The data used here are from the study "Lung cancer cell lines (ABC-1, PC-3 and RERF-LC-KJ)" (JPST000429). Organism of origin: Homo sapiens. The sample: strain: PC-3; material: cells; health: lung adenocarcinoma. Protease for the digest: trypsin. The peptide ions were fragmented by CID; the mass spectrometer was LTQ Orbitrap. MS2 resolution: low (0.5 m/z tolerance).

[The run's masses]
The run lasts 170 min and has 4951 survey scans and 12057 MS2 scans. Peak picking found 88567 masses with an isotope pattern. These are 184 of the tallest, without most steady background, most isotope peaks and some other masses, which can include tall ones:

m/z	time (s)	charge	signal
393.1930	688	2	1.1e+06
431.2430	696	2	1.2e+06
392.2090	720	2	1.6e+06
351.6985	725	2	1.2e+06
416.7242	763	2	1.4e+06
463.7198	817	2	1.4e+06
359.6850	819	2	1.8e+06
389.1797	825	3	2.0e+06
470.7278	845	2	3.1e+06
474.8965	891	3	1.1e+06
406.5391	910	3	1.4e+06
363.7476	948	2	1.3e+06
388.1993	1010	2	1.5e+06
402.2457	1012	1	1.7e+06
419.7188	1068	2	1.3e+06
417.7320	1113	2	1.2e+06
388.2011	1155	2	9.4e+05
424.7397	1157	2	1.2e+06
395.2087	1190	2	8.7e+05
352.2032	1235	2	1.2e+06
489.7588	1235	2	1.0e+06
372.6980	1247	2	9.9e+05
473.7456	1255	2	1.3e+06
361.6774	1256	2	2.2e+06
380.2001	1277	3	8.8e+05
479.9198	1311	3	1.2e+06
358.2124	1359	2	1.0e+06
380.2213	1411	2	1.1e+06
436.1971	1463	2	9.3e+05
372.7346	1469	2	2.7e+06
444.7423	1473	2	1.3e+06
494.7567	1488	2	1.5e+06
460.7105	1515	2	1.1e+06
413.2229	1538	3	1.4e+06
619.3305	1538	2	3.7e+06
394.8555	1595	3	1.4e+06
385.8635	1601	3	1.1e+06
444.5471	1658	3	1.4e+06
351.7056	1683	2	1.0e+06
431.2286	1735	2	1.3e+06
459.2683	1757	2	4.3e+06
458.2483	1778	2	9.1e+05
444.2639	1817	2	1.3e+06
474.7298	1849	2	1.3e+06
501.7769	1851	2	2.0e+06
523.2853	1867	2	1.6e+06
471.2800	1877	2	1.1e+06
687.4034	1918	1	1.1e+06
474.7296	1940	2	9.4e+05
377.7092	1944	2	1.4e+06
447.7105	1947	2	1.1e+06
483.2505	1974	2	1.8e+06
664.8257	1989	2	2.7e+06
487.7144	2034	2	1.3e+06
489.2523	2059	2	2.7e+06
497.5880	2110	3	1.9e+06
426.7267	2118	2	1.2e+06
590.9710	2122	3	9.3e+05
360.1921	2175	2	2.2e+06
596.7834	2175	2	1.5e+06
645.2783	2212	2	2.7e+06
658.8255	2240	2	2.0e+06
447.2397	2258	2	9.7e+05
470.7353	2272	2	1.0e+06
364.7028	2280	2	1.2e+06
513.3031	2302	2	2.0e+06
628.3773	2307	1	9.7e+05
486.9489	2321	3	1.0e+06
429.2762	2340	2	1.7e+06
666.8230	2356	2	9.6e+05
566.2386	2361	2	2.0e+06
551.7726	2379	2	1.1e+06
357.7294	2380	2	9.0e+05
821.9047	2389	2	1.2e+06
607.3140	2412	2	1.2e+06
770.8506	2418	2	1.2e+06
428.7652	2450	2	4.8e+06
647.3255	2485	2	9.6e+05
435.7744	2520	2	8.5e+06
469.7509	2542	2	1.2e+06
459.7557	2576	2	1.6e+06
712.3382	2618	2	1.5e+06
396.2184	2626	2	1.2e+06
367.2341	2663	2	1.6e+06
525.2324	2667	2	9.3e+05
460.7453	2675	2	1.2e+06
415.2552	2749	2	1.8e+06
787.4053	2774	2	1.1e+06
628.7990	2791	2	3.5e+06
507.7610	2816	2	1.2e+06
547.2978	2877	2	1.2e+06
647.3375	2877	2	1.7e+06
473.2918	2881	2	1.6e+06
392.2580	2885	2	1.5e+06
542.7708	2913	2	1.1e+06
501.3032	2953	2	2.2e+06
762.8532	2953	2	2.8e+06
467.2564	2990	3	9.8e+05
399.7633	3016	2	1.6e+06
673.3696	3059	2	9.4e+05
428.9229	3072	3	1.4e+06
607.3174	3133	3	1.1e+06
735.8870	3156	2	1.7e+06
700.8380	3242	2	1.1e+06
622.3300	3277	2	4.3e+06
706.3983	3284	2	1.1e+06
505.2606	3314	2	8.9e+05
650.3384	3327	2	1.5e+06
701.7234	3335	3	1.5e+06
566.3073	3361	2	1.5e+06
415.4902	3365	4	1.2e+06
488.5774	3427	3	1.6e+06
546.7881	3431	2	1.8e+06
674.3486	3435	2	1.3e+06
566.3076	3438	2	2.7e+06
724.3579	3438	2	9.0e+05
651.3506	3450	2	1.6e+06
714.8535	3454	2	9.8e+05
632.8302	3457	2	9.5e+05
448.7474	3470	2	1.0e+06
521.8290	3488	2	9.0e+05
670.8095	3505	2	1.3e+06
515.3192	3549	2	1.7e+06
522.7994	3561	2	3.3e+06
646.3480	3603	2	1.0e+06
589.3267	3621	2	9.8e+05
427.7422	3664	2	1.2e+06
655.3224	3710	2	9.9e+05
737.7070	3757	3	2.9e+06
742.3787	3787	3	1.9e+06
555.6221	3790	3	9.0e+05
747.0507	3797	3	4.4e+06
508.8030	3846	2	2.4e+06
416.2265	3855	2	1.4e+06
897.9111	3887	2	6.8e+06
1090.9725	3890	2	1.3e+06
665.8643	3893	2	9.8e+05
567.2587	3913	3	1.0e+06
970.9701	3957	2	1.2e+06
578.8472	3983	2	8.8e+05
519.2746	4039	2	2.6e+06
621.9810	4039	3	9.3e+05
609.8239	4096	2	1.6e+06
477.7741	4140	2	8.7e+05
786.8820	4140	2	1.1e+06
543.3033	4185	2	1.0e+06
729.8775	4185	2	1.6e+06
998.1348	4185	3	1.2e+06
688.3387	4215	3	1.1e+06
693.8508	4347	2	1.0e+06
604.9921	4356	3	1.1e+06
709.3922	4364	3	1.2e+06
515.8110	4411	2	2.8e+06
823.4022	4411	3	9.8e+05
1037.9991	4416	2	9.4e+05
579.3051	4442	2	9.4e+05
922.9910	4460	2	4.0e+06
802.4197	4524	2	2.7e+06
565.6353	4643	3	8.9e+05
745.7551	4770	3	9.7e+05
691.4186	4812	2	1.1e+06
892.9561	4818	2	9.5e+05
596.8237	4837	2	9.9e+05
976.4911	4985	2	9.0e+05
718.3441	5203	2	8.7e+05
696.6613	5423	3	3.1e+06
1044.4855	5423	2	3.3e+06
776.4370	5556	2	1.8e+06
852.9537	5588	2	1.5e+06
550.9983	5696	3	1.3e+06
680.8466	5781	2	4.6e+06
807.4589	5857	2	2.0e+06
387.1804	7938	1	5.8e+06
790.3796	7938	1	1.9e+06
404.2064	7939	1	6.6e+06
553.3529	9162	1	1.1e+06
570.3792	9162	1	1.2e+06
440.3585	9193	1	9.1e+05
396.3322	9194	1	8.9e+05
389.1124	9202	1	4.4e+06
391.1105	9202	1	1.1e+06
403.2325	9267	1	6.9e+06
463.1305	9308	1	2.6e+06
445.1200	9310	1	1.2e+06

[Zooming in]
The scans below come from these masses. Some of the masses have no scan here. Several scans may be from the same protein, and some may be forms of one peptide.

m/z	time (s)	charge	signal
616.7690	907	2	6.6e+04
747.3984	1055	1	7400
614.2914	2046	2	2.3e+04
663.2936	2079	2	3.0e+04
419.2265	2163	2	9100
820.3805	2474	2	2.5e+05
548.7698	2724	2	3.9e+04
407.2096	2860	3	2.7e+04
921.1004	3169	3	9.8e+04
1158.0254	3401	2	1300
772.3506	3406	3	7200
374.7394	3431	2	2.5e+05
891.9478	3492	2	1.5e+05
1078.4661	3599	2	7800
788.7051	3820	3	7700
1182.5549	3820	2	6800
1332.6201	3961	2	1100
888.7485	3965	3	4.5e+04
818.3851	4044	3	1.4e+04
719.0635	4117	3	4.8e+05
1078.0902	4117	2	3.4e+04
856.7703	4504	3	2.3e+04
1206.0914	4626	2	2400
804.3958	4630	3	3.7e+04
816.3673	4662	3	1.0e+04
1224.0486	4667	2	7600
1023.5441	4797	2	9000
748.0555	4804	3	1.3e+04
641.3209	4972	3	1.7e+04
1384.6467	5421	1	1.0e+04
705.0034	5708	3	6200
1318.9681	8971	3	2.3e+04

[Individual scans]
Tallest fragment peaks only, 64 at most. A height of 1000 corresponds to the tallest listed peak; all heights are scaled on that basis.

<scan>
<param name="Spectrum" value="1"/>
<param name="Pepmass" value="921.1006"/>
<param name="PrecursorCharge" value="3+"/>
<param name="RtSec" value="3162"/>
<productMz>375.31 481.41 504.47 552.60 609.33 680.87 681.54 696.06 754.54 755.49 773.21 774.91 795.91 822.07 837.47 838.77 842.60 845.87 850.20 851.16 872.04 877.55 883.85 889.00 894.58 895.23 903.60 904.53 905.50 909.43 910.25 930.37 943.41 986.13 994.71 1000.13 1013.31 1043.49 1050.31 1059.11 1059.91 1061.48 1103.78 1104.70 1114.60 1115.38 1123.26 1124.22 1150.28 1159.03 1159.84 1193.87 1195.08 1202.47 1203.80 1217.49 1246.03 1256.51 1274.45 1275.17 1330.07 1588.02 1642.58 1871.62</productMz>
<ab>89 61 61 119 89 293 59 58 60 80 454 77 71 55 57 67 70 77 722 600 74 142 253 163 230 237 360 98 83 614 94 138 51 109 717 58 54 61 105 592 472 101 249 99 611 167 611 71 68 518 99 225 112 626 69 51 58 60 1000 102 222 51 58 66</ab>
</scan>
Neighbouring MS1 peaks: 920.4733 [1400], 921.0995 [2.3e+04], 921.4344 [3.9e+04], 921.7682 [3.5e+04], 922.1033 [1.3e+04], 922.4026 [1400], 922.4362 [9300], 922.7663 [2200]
Peptide: LTGSSAQEEASGVALGEAPDHSYESLR [very strong]
Identified fragments: 375.31 [y3], 504.47 [y4], 754.54 [y6], 1103.78 [y9], 552.60 [y9^2+], 680.87 [y12^2+], 773.21 [y14^2+], 894.58 [y17^2+], 930.37 [y18^2+], 994.71 [y19^2+], 1059.11 [y20^2+], 1123.26 [y21^2+], 1159.03 [y22^2+], 1202.47 [y23^2+], 1246.03 [y24^2+], 1274.45 [y25^2+], 883.85 [y26^3+], 903.60 [b9], 1061.48 [b11], 1217.49 [b13], 609.33 [b13^2+], 877.55 [y26-18^3+], 1043.49 [b11-18], 1050.31 [y20-18^2+ or y20-17^2+], 1193.87 [b24^2+ or y23-17^2+], 904.53 [b9 isotope], 1104.70 [y9 isotope]

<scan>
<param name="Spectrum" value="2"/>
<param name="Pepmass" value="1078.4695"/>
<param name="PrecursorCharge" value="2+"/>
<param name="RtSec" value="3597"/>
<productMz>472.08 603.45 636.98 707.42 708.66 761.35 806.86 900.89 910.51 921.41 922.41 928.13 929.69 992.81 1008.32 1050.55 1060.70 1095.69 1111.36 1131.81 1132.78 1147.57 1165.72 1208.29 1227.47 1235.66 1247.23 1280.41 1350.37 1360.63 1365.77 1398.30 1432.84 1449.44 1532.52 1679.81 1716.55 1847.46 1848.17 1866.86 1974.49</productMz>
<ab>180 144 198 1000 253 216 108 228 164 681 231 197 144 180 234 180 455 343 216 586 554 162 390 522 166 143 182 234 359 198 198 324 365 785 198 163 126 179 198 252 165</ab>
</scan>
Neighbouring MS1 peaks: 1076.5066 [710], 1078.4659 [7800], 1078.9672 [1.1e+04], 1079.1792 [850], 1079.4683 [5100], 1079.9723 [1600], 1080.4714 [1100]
Peptide: STNC[+71.0371]FGDNDPIDVC[+71.0371]EIGSK [strong]
Identified fragments: 707.42 [y6], 921.41 [y8], 1131.81 [y10], 1360.63 [y12], 1532.52 [y14], 1679.81 [y15], 910.51 [b8], 1235.66 [b11], 1350.37 [b12], 1449.44 [b13], 1008.32 [b9-17], 922.41 [y8 isotope]

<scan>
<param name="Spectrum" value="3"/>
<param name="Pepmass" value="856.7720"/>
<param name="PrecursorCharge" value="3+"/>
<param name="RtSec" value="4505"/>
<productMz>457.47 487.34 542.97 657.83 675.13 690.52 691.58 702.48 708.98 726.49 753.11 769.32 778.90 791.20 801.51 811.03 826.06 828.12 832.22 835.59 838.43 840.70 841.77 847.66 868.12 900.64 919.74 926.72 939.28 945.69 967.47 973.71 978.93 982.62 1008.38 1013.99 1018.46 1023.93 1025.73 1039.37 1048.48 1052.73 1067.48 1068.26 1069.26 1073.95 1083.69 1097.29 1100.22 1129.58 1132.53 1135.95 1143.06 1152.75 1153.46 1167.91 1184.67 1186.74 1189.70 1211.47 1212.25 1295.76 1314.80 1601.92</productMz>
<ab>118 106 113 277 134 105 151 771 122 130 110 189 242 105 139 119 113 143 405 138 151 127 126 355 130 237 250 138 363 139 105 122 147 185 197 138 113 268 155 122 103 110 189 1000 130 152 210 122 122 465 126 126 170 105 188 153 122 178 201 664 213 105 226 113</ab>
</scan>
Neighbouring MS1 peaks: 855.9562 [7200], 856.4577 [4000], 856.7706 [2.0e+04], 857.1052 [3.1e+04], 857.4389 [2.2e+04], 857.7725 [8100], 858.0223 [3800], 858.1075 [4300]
Peptide: VVLPC[+71.0371]SVQEYQVGQLYSVAEASK [weak]
Identified fragments: 691.58 [y7], 967.47 [y9], 1152.75 [y11], 690.52 [y13^2+], 900.64 [y16^2+], 769.32 [b7], 1189.70 [b10], 708.98 [b12^2+], 1601.92 [b14], 801.51 [b14^2+], 939.28 [b16^2+], 1068.26 [b19^2+], 1132.53 [b20^2+], 1211.47 [b22^2+], 487.34 [y5-18]

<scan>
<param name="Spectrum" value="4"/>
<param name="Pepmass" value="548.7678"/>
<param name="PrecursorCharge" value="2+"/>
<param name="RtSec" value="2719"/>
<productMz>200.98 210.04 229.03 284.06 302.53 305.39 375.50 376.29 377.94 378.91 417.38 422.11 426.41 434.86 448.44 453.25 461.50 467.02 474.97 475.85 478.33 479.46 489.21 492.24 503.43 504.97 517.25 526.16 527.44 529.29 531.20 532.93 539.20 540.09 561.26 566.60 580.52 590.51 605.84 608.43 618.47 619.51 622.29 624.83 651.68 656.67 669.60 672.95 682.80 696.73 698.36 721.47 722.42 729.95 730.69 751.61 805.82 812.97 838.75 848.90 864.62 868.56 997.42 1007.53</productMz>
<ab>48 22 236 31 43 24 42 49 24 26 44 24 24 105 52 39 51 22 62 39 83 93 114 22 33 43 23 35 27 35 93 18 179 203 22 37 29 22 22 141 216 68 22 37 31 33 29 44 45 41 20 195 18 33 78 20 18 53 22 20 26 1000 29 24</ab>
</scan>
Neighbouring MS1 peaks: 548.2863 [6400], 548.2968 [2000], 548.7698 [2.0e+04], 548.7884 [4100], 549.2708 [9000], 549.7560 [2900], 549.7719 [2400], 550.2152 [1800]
Peptide: VEFLEC[+71.0371]SAK [strong]
Identified fragments: 305.39 [y3], 479.46 [y4], 608.43 [y5], 721.47 [y6], 868.56 [y7], 434.86 [y7^2+], 376.29 [b3], 618.47 [b5], 540.09 [precursor-18^2+], 619.51 [b5 isotope], 722.42 [y6 isotope]

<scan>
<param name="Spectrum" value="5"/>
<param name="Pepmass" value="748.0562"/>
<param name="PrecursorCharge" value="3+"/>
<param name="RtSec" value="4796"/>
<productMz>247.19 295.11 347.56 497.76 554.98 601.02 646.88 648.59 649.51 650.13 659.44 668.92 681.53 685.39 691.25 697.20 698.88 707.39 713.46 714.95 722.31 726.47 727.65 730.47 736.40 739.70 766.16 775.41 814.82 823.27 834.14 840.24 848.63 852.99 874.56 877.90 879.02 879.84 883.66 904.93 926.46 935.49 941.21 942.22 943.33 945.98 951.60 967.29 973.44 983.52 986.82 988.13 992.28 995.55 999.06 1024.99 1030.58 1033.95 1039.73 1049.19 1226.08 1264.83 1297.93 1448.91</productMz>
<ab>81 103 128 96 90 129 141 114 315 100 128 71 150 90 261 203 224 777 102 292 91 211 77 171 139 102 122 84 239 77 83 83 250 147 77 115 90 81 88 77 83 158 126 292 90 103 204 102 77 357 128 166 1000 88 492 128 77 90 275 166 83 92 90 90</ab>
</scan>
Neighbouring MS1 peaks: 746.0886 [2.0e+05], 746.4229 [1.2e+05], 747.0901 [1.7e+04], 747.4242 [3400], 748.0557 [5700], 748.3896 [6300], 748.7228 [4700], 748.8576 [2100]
Peptide: ALHQGDSLEC[+71.0371]TAMTVQILLK [strong]
Identified fragments: 713.46 [y6], 951.60 [b9], 649.51 [b12^2+], 714.95 [b13^2+], 814.82 [b15^2+], 935.49 [b17^2+], 992.28 [b18^2+], 691.25 [b7-18], 926.46 [b17-18^2+], 1039.73 [b19-18^2+]

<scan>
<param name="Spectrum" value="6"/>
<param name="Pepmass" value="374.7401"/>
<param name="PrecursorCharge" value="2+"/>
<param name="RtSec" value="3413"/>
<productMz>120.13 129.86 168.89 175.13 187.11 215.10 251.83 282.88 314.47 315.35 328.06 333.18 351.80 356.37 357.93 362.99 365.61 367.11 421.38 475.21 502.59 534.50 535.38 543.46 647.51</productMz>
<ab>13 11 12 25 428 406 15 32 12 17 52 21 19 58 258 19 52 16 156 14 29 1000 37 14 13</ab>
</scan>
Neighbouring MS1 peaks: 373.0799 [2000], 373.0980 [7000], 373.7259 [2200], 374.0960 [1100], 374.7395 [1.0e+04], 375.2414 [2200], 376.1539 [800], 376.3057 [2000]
Peptide: no confident match

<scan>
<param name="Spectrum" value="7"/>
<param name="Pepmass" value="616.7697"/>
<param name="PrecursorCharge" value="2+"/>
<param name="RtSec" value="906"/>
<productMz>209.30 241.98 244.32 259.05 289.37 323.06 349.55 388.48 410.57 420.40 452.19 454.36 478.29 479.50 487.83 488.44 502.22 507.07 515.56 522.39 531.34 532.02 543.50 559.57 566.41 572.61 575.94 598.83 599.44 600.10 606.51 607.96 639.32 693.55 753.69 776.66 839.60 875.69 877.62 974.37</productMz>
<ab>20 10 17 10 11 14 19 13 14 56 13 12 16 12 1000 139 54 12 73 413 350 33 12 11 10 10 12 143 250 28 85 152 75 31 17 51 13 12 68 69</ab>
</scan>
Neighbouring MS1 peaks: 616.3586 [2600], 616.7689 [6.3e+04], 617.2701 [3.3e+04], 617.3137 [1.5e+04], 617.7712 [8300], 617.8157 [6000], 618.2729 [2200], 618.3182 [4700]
Peptide: GNSPPSSGEAC[+71.0371]R [strong]
Identified fragments: 420.40 [y3], 606.51 [y5], 693.55 [y6], 877.62 [y8], 487.83 [y9^2+], 522.39 [b6-18], 599.44 [a7], 531.34 [y10^2+ or y4-18], 607.96 [precursor-18^2+]

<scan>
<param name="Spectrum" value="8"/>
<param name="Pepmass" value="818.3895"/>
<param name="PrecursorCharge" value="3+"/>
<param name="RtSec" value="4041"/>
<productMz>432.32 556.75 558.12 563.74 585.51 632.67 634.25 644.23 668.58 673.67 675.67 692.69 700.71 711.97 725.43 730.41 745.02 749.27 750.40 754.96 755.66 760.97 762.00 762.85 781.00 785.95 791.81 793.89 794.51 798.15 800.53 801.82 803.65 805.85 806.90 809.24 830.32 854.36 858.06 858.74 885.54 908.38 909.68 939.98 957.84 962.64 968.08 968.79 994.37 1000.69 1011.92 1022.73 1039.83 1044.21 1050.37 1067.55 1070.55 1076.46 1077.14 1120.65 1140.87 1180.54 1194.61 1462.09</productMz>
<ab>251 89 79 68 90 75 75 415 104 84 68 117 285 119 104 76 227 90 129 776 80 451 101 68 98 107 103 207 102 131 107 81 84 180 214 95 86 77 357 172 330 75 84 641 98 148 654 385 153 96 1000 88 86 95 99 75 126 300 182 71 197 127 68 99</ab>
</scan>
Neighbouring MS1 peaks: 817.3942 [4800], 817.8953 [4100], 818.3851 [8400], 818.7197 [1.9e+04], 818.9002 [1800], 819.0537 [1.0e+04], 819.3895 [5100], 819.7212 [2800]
Peptide: [+42.0106]-MEESGYESVLC[+71.0371]VKPDVHVYR [strong]
Identified fragments: 885.54 [y7], 644.23 [y10^2+], 700.71 [y11^2+], 750.40 [y12^2+], 793.89 [y13^2+], 858.06 [y14^2+], 939.98 [y15^2+], 968.08 [y16^2+], 1011.92 [y17^2+], 1076.46 [y18^2+], 1140.87 [y19^2+], 760.97 [y19^3+], 432.32 [b3], 558.12 [b5-18], 711.97 [b12-18^2+ or y18-18^3+]

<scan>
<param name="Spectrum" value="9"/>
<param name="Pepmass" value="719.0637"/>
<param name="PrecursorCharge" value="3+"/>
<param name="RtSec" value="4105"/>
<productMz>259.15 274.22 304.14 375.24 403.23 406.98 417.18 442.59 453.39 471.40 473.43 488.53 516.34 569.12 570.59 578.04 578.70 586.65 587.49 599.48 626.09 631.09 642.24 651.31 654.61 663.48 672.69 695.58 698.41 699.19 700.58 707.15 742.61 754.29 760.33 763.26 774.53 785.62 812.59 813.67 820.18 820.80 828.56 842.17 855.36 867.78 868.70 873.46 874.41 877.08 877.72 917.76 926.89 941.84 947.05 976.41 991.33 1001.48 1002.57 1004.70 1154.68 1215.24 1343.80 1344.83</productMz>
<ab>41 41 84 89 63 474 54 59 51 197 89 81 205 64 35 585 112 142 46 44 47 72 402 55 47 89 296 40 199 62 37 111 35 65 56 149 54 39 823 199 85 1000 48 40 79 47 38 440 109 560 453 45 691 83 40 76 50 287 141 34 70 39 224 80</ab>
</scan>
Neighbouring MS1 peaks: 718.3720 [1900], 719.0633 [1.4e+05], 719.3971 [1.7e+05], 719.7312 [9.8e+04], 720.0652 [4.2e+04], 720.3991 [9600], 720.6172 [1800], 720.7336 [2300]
Peptide: FGVVLDEIKPSSAPELQAVR [very strong]
Identified fragments: 274.22 [y2], 473.43 [y4], 586.65 [y5], 812.59 [y7], 406.98 [y7^2+], 1154.68 [y11], 578.04 [y11^2+], 642.24 [y12^2+], 763.26 [y14^2+], 820.80 [y15^2+], 877.08 [y16^2+], 926.89 [y17^2+], 976.41 [y18^2+], 651.31 [y18^3+], 1004.70 [y19^2+], 304.14 [b3], 403.23 [b4], 516.34 [b5], 760.33 [b7], 873.46 [b8], 1001.48 [b9], 1343.80 [b13], 672.69 [b13^2+], 785.62 [b15^2+], 842.17 [b16^2+], 941.84 [b18^2+], 991.33 [b19^2+], 663.48 [b13-18^2+], 375.24 [a4], 488.53 [a5], 698.41 [y13^2+ or y6-17], 587.49 [y5 isotope], 813.67 [y7 isotope], 874.41 [b8 isotope], 1002.57 [b9 isotope], 1344.83 [b13 isotope]

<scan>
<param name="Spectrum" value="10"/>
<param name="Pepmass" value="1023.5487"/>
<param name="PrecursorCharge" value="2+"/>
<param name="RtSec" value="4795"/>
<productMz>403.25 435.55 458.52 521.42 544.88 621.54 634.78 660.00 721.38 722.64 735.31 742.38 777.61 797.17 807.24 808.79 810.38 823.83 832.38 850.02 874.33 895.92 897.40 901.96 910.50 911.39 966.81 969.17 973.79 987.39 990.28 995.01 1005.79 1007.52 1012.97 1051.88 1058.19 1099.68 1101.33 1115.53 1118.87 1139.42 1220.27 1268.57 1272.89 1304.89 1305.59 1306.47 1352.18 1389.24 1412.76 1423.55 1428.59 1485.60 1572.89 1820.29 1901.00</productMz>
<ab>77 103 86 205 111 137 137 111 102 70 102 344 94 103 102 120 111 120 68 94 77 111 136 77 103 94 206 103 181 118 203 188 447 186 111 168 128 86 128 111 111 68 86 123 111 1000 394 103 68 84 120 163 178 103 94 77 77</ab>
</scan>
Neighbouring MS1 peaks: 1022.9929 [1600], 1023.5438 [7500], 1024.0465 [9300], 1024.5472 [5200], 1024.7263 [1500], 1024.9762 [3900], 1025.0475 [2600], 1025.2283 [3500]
Peptide: ILIDTGEPAIPEYISC[+71.0371]LK [strong]
Identified fragments: 521.42 [y4], 1304.89 [y11], 1820.29 [y16], 742.38 [b7], 1412.76 [b13], 1005.79 [b10-18], 910.50 [b9 or y16^2+]

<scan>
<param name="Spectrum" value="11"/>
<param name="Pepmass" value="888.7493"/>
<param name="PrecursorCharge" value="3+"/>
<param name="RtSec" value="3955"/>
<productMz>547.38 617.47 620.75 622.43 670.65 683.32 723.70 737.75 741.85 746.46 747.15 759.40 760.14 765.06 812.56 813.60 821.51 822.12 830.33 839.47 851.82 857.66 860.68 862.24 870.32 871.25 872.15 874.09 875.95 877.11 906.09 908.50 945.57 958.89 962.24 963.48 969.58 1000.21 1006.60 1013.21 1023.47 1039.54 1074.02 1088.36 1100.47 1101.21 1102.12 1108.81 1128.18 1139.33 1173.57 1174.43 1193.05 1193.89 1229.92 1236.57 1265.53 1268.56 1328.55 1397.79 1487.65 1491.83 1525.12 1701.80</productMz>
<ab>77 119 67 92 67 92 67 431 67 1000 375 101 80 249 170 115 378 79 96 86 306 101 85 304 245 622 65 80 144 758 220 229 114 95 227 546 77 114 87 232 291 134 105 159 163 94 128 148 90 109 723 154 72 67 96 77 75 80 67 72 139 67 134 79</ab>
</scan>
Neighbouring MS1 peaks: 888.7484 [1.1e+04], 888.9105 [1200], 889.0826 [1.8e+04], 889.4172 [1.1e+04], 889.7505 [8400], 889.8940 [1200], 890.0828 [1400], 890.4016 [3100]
Peptide: KLDDYLNTPLPEEIDANTC[+71.0371]GEDK [strong]
Identified fragments: 622.43 [y5], 908.50 [y8], 1023.47 [y9], 1265.53 [y11], 1491.83 [y13], 746.46 [y13^2+], 1701.80 [y15], 851.82 [y15^2+], 958.89 [y17^2+], 1268.56 [y22^2+], 862.24 [b7], 963.48 [b8], 1173.57 [b10], 765.06 [b13^2+], 821.51 [b14^2+], 945.57 [b8-18], 812.56 [b14-18^2+], 1013.21 [b18-18^2+], 1193.05 [b21-18^2+], 1174.43 [b10 isotope]

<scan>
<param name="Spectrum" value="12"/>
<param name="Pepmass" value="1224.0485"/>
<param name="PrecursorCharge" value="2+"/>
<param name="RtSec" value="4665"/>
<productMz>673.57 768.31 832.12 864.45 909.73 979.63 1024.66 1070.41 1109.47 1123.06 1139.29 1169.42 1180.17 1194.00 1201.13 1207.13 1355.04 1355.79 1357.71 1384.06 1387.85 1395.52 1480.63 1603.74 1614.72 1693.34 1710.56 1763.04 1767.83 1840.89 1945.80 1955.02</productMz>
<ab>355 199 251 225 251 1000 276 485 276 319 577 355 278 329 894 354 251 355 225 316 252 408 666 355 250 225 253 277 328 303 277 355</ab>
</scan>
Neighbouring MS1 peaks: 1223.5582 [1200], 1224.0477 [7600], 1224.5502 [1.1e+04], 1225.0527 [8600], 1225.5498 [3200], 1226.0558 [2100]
Peptide: DEFTNTC[+71.0371]AADSEIELAYADVAK [strong]
Identified fragments: 979.63 [y9], 1840.89 [y17], 1955.02 [y18], 1024.66 [b9], 1139.29 [b10], 1355.79 [b12], 1710.56 [b15], 864.45 [b7-18]

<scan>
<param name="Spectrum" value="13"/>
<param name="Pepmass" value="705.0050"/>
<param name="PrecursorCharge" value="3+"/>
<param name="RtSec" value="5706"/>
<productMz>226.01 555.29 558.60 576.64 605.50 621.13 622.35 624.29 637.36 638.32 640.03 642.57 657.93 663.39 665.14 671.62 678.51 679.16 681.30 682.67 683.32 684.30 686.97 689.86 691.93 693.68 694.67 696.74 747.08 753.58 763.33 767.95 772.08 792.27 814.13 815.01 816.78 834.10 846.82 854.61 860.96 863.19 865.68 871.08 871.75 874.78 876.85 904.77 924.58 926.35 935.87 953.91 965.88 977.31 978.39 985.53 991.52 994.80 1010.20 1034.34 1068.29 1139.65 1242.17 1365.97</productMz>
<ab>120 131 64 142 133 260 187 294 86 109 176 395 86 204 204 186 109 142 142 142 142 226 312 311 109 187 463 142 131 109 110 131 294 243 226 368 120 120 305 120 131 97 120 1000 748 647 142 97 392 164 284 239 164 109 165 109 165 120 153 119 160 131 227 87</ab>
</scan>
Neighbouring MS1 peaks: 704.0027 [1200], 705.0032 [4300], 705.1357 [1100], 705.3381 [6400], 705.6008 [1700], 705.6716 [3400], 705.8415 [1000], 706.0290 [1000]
Peptide: M[Oxidation]FTAGIDLMDMASDILQPK [weak]; or MFTAGIDLM[Oxidation]DMASDILQPK [very weak]
Identified fragments, taking the likeliest candidate: 681.30 [y12^2+], 1242.17 [b11], 815.01 [b15^2+], 871.75 [b16^2+], 926.35 [b17-18^2+]

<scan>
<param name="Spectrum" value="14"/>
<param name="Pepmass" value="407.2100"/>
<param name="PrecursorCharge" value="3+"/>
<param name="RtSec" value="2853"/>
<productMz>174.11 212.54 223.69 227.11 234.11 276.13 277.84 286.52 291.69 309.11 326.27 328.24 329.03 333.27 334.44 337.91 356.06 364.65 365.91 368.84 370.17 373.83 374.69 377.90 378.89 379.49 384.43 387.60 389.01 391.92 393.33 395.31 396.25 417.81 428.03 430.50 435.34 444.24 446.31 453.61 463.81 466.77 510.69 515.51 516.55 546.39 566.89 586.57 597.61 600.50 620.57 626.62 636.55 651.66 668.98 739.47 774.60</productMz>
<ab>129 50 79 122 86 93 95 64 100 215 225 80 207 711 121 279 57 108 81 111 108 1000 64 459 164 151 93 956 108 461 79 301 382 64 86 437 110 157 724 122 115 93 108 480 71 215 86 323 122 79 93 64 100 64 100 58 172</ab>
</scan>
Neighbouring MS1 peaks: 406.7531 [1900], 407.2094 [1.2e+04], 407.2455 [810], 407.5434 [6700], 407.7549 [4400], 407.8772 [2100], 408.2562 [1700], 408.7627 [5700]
Peptide: SIHDFC[+71.0371]LVSK [strong]
Identified fragments: 234.11 [y2], 333.27 [y3], 446.31 [y4], 223.69 [y4^2+], 620.57 [y5], 384.43 [y6^2+], 510.69 [y8^2+], 566.89 [y9^2+], 227.11 [b4^2+], 600.50 [b5], 387.60 [b6^2+], 444.24 [b7^2+], 291.69 [b5-18^2+], 435.34 [b4-18 or b7-18^2+]

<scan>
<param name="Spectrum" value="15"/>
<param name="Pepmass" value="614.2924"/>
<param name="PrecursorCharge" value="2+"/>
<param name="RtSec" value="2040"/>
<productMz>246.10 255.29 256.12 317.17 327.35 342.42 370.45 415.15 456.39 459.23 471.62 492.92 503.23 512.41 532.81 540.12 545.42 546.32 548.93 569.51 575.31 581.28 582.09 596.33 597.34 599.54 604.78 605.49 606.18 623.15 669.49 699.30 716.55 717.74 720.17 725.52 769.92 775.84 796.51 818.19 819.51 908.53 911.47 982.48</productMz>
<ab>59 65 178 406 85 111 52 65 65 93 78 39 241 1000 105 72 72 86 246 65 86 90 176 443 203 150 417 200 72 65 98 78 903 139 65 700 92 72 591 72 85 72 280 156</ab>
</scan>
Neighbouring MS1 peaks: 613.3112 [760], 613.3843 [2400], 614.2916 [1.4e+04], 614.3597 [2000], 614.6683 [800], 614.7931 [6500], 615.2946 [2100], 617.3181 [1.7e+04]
Peptide: C[+71.0371]AADAGRPPGEL [strong]
Identified fragments: 512.41 [y5], 725.52 [y7], 796.51 [y8], 911.47 [y9], 456.39 [y9^2+], 982.48 [y10], 246.10 [b2], 317.17 [b3], 503.23 [b5], 716.55 [b7], 548.93 [b11^2+], 699.30 [b7-17], 605.49 [precursor-18^2+], 717.74 [b7 isotope]

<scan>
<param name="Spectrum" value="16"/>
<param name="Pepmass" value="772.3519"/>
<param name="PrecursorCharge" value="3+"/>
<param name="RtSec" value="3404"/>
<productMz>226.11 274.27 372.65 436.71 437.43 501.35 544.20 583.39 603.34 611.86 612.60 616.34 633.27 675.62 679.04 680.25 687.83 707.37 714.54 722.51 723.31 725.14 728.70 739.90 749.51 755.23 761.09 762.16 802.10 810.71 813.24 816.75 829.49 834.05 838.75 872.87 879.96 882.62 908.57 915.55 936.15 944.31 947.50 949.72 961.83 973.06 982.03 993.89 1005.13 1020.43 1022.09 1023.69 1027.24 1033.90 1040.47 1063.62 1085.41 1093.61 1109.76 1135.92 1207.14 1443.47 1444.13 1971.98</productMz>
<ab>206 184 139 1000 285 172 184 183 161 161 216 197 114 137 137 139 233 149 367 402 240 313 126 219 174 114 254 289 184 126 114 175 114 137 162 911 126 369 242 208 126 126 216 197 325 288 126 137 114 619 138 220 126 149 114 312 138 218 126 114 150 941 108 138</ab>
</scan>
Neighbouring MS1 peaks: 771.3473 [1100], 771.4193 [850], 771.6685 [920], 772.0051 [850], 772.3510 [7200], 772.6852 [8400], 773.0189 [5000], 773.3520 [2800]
Peptide: [Acetyl]-MDEQSQGM[Oxidation]QGPPVPQFQPQK [strong]
Identified fragments: 872.87 [y7], 436.71 [y7^2+], 583.39 [y10^2+], 611.86 [y11^2+], 749.51 [y13^2+], 949.72 [y17^2+], 633.27 [b5], 1093.61 [b9], 1443.47 [b13], 722.51 [b13^2+], 908.57 [b16^2+], 1085.41 [b19^2+], 1005.13 [y18-18^2+], 947.50 [b8-18]

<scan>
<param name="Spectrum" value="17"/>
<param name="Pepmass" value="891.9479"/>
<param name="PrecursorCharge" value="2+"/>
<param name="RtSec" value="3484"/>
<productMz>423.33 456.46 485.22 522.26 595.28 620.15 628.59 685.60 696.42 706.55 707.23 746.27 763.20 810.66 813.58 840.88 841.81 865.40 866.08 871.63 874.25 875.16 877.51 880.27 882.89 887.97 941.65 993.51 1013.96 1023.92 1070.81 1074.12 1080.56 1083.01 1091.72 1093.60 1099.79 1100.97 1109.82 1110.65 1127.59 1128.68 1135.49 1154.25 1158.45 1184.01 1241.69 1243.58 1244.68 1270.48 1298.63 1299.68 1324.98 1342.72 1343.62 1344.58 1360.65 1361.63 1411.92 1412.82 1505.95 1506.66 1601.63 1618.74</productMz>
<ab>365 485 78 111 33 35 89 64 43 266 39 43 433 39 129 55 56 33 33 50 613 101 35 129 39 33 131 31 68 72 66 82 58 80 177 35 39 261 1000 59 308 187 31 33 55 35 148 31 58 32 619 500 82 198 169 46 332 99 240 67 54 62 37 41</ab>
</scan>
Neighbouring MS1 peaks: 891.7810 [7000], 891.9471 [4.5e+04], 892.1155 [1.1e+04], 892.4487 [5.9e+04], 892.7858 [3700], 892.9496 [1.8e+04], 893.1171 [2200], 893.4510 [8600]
Peptide: EEIIGNGEQQYVYLK [very strong]
Identified fragments: 423.33 [y3], 522.26 [y4], 685.60 [y5], 813.58 [y6], 941.65 [y7], 1127.59 [y9], 1241.69 [y10], 1298.63 [y11], 1411.92 [y12], 706.55 [y12^2+], 763.20 [y13^2+], 485.22 [b4], 1360.65 [b12], 696.42 [b7-17], 1080.56 [b10-18], 1243.58 [b11-18], 1244.68 [b11-17], 1342.72 [b12-18], 1505.95 [b13-18], 1618.74 [b14-18], 628.59 [a6], 1128.68 [y9 isotope], 1299.68 [y11 isotope], 1343.62 [b12-18 isotope], 1361.63 [b12 isotope], 1412.82 [y12 isotope]

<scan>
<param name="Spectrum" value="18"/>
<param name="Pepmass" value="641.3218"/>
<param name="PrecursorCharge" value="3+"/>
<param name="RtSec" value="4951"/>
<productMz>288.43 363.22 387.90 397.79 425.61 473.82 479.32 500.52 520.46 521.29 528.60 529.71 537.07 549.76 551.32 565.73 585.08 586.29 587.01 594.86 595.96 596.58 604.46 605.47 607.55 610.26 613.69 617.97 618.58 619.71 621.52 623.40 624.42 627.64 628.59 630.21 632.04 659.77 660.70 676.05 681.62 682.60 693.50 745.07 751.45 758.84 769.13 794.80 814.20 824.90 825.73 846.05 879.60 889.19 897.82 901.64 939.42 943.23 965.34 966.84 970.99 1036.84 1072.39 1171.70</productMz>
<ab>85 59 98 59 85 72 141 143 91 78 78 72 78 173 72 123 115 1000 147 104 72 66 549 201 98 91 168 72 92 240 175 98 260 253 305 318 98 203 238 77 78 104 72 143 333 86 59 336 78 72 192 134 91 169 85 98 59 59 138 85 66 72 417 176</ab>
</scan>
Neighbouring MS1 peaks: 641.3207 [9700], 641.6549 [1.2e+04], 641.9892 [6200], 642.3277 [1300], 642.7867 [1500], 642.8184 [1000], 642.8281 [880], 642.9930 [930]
Peptide: HGYPLIIYDVFPDAC[+71.0371]K [strong]
Identified fragments: 604.46 [y5], 751.45 [y6], 965.34 [y8], 621.52 [y10^2+], 681.62 [b6], 794.80 [b7], 397.79 [b7^2+], 479.32 [b8^2+], 1072.39 [b9], 537.07 [b9^2+], 1171.70 [b10], 586.29 [b10^2+], 879.60 [b15-18^2+], 605.47 [y5 isotope]

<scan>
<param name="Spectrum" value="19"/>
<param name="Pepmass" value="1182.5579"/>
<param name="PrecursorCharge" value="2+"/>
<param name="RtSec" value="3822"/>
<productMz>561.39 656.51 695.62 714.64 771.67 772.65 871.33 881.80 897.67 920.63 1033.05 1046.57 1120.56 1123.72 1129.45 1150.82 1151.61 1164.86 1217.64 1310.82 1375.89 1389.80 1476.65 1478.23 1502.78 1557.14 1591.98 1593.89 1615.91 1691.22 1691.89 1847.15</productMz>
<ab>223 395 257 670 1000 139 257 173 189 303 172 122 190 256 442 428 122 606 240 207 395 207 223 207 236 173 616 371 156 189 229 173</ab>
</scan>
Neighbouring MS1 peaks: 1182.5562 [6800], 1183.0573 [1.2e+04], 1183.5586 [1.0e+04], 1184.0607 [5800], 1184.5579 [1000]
Peptide: EGC[+71.0371]EAIVDTGTSLM[+15.9949]VGPVDEVR [strong]
Identified fragments: 714.64 [y6], 771.67 [y7], 1217.64 [y11], 1375.89 [y13], 1591.98 [y15], 1691.22 [y16], 561.39 [b5], 1046.57 [b10], 1593.89 [b15], 1847.15 [b18], 656.51 [b6-18], 1476.65 [b14-18 or y14], 772.65 [y7 isotope]

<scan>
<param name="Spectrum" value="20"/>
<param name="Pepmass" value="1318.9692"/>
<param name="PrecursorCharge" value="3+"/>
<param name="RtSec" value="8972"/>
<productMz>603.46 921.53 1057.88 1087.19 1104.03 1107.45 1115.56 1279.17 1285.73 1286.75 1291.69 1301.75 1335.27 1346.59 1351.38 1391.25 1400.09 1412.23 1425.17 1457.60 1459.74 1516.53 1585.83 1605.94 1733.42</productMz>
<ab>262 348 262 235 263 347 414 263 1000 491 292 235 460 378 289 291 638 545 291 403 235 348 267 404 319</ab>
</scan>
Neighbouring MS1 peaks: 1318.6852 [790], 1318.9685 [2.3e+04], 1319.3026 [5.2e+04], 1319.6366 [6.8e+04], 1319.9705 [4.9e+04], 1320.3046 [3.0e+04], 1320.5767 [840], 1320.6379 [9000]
Peptide: GDEVIEYDGEFSADTIVEFLLDVLEDPVELIEGER [weak]
Identified fragments: 603.46 [y5], 1285.73 [y11], 1057.88 [y18^2+], 1351.38 [y24^2+], 1425.17 [y25^2+], 1107.45 [b10], 1115.56 [b20^2+], 1279.17 [b23^2+], 1400.09 [b25^2+], 1457.60 [b26^2+], 1733.42 [b31^2+], 1391.25 [b25-18^2+], 1286.75 [y11 isotope]

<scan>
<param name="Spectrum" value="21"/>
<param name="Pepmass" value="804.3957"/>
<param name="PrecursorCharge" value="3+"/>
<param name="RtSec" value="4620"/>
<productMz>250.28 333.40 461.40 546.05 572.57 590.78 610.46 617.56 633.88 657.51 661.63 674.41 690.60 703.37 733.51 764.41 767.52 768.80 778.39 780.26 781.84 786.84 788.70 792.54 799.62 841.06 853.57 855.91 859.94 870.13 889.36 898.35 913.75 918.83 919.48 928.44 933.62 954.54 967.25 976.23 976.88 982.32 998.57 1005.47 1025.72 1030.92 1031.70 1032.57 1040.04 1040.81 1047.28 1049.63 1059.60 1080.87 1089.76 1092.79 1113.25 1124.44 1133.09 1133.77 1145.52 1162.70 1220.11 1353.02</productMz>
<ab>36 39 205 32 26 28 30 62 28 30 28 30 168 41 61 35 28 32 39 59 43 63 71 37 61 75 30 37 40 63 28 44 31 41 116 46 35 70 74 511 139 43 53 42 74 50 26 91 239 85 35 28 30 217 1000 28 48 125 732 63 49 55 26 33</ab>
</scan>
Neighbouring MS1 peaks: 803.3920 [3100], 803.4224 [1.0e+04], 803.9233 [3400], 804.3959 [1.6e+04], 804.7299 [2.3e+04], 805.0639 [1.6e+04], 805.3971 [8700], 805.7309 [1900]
Peptide: HPSVESVVQC[+71.0371]EIDEDVIQVSK [strong]
Identified fragments: 333.40 [y3], 461.40 [y4], 1032.57 [y9], 633.88 [b11^2+], 690.60 [b12^2+], 870.13 [b15^2+], 919.48 [b16^2+], 976.23 [b17^2+], 1040.04 [b18^2+], 1133.09 [b20^2+], 1124.44 [b20-18^2+], 1080.87 [b19-18^2+ or y19-17^2+]

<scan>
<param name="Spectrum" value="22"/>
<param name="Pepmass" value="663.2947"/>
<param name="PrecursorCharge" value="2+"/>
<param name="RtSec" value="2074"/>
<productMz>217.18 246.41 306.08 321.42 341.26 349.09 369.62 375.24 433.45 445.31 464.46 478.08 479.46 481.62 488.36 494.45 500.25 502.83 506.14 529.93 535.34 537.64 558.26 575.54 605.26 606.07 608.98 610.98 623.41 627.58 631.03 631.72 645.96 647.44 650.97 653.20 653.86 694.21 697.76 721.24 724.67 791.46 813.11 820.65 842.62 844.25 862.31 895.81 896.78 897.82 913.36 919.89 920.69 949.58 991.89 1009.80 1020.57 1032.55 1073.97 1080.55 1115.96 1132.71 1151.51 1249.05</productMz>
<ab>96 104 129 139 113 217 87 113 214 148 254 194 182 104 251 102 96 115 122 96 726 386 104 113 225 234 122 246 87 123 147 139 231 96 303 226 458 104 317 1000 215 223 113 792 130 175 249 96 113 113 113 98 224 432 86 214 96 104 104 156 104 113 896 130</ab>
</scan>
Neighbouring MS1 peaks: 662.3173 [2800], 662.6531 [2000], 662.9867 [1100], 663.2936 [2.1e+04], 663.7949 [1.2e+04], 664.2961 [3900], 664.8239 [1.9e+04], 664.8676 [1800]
Peptide: not identified

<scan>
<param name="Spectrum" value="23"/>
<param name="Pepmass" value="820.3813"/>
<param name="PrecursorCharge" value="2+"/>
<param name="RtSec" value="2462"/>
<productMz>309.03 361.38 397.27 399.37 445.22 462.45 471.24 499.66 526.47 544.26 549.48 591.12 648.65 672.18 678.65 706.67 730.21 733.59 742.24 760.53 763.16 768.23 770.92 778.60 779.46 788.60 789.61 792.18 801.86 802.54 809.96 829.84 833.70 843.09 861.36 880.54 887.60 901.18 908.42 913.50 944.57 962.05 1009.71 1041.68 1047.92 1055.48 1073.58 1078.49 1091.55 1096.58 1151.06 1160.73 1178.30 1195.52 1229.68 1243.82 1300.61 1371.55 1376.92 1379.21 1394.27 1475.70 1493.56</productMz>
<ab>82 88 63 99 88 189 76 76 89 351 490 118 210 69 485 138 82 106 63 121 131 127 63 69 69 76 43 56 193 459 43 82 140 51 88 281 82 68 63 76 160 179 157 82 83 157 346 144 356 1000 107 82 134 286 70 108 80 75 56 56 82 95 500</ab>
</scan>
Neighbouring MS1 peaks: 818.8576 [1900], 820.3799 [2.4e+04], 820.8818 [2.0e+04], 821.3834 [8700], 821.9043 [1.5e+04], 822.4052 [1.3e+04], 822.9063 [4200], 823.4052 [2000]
Peptide: DLSEVSETTESTDVK [very strong]
Identified fragments: 361.38 [y3], 462.45 [y4], 549.48 [y5], 678.65 [y6], 880.54 [y8], 1009.71 [y9], 1096.58 [y10], 1195.52 [y11], 706.67 [y13^2+], 763.16 [y14^2+], 445.22 [b4], 544.26 [b5], 760.53 [b7], 861.36 [b8], 1091.55 [b10], 1493.56 [b14], 1078.49 [y10-18], 526.47 [b5-18], 742.24 [b7-18], 944.57 [b9-18], 1073.58 [b10-18], 1475.70 [b14-18]

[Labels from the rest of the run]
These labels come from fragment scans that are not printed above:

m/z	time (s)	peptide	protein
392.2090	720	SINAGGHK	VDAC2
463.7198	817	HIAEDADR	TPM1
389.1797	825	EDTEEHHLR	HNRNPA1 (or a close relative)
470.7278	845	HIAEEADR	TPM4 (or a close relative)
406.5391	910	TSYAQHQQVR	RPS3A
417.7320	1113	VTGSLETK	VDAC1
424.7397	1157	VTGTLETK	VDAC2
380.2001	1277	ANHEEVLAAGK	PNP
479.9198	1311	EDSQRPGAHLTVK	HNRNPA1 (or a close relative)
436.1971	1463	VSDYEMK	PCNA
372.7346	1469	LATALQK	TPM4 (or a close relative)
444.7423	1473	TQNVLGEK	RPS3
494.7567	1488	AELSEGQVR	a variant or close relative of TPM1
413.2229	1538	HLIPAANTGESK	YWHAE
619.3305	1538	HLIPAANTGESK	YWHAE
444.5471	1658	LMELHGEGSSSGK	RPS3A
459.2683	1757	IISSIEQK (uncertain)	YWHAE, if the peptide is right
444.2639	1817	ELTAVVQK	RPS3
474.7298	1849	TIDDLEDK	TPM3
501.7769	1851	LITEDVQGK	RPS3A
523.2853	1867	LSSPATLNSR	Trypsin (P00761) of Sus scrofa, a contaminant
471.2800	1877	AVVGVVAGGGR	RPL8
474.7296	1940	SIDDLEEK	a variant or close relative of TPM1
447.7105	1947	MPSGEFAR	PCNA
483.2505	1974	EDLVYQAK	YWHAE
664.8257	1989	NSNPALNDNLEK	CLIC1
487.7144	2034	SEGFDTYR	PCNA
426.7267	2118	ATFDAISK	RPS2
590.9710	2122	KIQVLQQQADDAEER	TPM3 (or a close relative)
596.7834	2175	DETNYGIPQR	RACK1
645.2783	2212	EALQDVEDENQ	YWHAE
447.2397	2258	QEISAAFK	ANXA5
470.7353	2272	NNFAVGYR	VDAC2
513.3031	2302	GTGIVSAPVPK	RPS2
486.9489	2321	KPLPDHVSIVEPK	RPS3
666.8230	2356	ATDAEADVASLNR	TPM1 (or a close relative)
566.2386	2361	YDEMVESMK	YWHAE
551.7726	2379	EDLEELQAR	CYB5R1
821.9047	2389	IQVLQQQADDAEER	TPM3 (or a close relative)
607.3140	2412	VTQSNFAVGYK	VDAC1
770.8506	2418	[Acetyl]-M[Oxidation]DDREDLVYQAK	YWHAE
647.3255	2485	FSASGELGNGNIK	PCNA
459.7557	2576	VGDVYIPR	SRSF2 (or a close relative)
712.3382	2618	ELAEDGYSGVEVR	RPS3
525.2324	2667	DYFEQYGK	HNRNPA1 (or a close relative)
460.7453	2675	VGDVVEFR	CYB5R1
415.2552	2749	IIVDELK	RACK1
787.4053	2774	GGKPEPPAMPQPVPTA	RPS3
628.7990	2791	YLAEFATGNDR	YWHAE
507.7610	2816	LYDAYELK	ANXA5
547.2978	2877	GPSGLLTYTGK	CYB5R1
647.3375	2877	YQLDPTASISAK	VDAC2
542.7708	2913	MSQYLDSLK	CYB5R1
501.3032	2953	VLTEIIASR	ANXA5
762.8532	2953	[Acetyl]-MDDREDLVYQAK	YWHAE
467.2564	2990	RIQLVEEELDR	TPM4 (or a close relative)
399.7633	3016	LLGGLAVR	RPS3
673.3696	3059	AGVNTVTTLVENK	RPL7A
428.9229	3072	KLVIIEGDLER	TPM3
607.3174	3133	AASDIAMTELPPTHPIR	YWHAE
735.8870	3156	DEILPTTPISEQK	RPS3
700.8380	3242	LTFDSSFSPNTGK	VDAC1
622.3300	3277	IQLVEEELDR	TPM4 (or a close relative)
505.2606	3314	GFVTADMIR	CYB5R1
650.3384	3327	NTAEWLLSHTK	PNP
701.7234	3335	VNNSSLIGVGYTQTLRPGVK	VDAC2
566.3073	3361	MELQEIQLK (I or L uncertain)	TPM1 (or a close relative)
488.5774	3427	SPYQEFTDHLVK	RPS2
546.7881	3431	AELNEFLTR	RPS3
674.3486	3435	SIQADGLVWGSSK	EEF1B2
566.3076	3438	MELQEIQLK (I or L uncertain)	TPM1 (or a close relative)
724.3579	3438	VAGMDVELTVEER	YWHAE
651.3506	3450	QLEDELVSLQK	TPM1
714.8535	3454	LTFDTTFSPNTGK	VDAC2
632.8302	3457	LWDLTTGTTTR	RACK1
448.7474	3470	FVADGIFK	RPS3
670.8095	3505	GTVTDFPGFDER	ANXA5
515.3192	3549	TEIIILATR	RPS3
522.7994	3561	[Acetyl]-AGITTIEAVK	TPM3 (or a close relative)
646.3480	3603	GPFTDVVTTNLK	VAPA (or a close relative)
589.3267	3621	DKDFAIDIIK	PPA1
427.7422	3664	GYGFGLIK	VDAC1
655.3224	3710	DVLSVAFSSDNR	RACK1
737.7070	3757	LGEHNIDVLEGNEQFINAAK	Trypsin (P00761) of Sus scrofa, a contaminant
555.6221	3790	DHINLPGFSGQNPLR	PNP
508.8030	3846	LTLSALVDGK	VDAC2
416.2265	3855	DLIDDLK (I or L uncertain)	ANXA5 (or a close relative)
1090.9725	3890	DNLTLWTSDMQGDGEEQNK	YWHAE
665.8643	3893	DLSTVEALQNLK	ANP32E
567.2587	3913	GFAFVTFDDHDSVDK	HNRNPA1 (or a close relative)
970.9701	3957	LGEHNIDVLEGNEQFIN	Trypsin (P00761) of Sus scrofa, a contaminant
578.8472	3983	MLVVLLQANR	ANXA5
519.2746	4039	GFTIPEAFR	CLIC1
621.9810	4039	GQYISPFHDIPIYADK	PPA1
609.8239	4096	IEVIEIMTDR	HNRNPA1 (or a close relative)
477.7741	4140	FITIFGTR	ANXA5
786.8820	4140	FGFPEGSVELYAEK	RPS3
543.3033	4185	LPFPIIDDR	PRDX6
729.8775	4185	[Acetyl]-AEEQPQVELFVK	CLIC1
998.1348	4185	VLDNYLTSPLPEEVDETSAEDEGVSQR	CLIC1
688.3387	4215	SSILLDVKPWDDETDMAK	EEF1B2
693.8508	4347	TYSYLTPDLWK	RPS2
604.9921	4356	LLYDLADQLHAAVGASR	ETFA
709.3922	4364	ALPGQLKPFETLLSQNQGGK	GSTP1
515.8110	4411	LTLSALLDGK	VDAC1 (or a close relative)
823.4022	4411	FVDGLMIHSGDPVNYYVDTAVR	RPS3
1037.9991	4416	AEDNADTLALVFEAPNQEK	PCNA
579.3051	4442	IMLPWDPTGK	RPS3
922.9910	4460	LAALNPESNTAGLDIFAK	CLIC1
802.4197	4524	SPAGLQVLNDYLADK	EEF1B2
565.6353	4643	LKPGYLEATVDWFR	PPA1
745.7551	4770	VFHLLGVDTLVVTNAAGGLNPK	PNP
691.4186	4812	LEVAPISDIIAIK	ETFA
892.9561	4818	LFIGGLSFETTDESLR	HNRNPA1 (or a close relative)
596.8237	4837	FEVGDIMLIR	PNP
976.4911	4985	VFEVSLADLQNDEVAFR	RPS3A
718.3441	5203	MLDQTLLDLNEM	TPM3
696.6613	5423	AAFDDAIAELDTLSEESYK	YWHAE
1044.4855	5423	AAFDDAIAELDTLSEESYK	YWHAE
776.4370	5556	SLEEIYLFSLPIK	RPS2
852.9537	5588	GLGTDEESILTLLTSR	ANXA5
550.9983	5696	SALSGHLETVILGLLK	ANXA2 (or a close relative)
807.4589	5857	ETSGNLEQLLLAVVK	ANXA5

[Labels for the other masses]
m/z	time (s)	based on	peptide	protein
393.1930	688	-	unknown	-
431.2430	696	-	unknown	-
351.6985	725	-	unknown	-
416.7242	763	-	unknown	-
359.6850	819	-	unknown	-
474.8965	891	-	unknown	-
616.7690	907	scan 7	GNSPPSSGEAC[+71.0371]R	NAA10
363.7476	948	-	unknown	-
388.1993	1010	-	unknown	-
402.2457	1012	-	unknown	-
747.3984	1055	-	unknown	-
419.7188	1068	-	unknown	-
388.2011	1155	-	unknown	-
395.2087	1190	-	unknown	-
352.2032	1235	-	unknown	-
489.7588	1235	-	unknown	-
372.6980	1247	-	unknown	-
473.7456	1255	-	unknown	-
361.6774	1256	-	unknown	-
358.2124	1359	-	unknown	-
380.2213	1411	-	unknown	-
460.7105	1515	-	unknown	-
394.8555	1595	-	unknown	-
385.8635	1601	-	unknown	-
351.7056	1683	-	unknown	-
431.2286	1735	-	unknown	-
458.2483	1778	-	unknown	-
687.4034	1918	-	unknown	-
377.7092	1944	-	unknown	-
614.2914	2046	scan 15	C[+71.0371]AADAGRPPGEL	SUMF2
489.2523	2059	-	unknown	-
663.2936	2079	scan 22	unknown	-
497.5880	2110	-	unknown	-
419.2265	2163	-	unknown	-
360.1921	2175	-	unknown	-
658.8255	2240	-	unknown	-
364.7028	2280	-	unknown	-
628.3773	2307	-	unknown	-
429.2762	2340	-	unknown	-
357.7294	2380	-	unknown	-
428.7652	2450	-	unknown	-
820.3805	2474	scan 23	DLSEVSETTESTDVK	NAA10
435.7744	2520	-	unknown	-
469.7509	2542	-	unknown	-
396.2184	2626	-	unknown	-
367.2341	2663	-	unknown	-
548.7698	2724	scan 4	VEFLEC[+71.0371]SAK	SRPRB
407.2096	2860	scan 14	SIHDFC[+71.0371]LVSK	SPINT2
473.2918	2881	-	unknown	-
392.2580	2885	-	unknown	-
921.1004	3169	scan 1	LTGSSAQEEASGVALGEAPDHSYESLR	ECH1
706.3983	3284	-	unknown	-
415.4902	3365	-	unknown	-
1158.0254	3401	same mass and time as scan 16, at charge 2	[Acetyl]-MDEQSQGM[Oxidation]QGPPVPQFQPQK	NEK7
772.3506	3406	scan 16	[Acetyl]-MDEQSQGM[Oxidation]QGPPVPQFQPQK	NEK7
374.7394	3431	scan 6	unknown	-
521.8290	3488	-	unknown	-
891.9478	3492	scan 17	EEIIGNGEQQYVYLK	LACTB2
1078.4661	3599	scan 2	STNC[+71.0371]FGDNDPIDVC[+71.0371]EIGSK	PPA2
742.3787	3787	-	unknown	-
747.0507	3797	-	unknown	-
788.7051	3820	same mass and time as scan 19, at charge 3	EGC[+71.0371]EAIVDTGTSLM[+15.9949]VGPVDEVR	CTSD
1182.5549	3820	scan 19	EGC[+71.0371]EAIVDTGTSLM[+15.9949]VGPVDEVR	CTSD
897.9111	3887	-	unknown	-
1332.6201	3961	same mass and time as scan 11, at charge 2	KLDDYLNTPLPEEIDANTC[+71.0371]GEDK	CLIC5
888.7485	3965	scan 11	KLDDYLNTPLPEEIDANTC[+71.0371]GEDK	CLIC5
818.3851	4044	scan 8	[+42.0106]-MEESGYESVLC[+71.0371]VKPDVHVYR	NECAP2
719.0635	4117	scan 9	FGVVLDEIKPSSAPELQAVR	COPE
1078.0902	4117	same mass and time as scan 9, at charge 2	FGVVLDEIKPSSAPELQAVR	COPE
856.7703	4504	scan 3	VVLPC[+71.0371]SVQEYQVGQLYSVAEASK (uncertain)	PITPNB, if the peptide is right
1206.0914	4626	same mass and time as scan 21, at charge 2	HPSVESVVQC[+71.0371]EIDEDVIQVSK	SRM
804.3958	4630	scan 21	HPSVESVVQC[+71.0371]EIDEDVIQVSK	SRM
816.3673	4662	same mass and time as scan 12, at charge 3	DEFTNTC[+71.0371]AADSEIELAYADVAK	CLIC5
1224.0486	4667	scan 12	DEFTNTC[+71.0371]AADSEIELAYADVAK	CLIC5
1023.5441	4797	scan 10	ILIDTGEPAIPEYISC[+71.0371]LK	LACTB2
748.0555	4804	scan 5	ALHQGDSLEC[+71.0371]TAMTVQILLK	COPE
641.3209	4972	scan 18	HGYPLIIYDVFPDAC[+71.0371]K	HIBADH
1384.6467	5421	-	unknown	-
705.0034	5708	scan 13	M[Oxidation]FTAGIDLMDMASDILQPK (uncertain)	ECH1, if the peptide is right
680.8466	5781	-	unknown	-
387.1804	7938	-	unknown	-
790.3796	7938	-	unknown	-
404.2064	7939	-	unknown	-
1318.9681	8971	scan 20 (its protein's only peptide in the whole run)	GDEVIEYDGEFSADTIVEFLLDVLEDPVELIEGER (uncertain)	CASQ1, if the peptide is right (rests on one peptide)
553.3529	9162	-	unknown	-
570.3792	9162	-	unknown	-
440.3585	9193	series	likely an ethoxylated polymer, one of a series 44.026 Da apart in neutral mass	-
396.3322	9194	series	likely an ethoxylated polymer, one of a series 44.026 Da apart in neutral mass	-
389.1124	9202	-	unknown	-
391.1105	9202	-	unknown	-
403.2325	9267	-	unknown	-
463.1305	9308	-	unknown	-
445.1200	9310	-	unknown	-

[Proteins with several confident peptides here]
- Scans 5 and 9: 2 peptides of Coatomer subunit epsilon (COPE, O14579). These scans cover residues 66-85 and 139-158 of its 308 residues.
- Scans 7 and 23: 2 peptides of N-alpha-acetyltransferase 10 (NAA10, P41227). These scans cover residues 184-195 and 211-225 of its 235 residues.
- Scans 10 and 17: 2 peptides of Endoribonuclease LACTB2 (LACTB2, Q53H82). These scans cover residues 43-60 and 111-125 of its 288 residues.
- Scans 11 and 12: 2 peptides of Chloride intracellular channel protein 5 (CLIC5, Q9NZA1). These scans cover residues 306-328 and 384-405 of its 410 residues.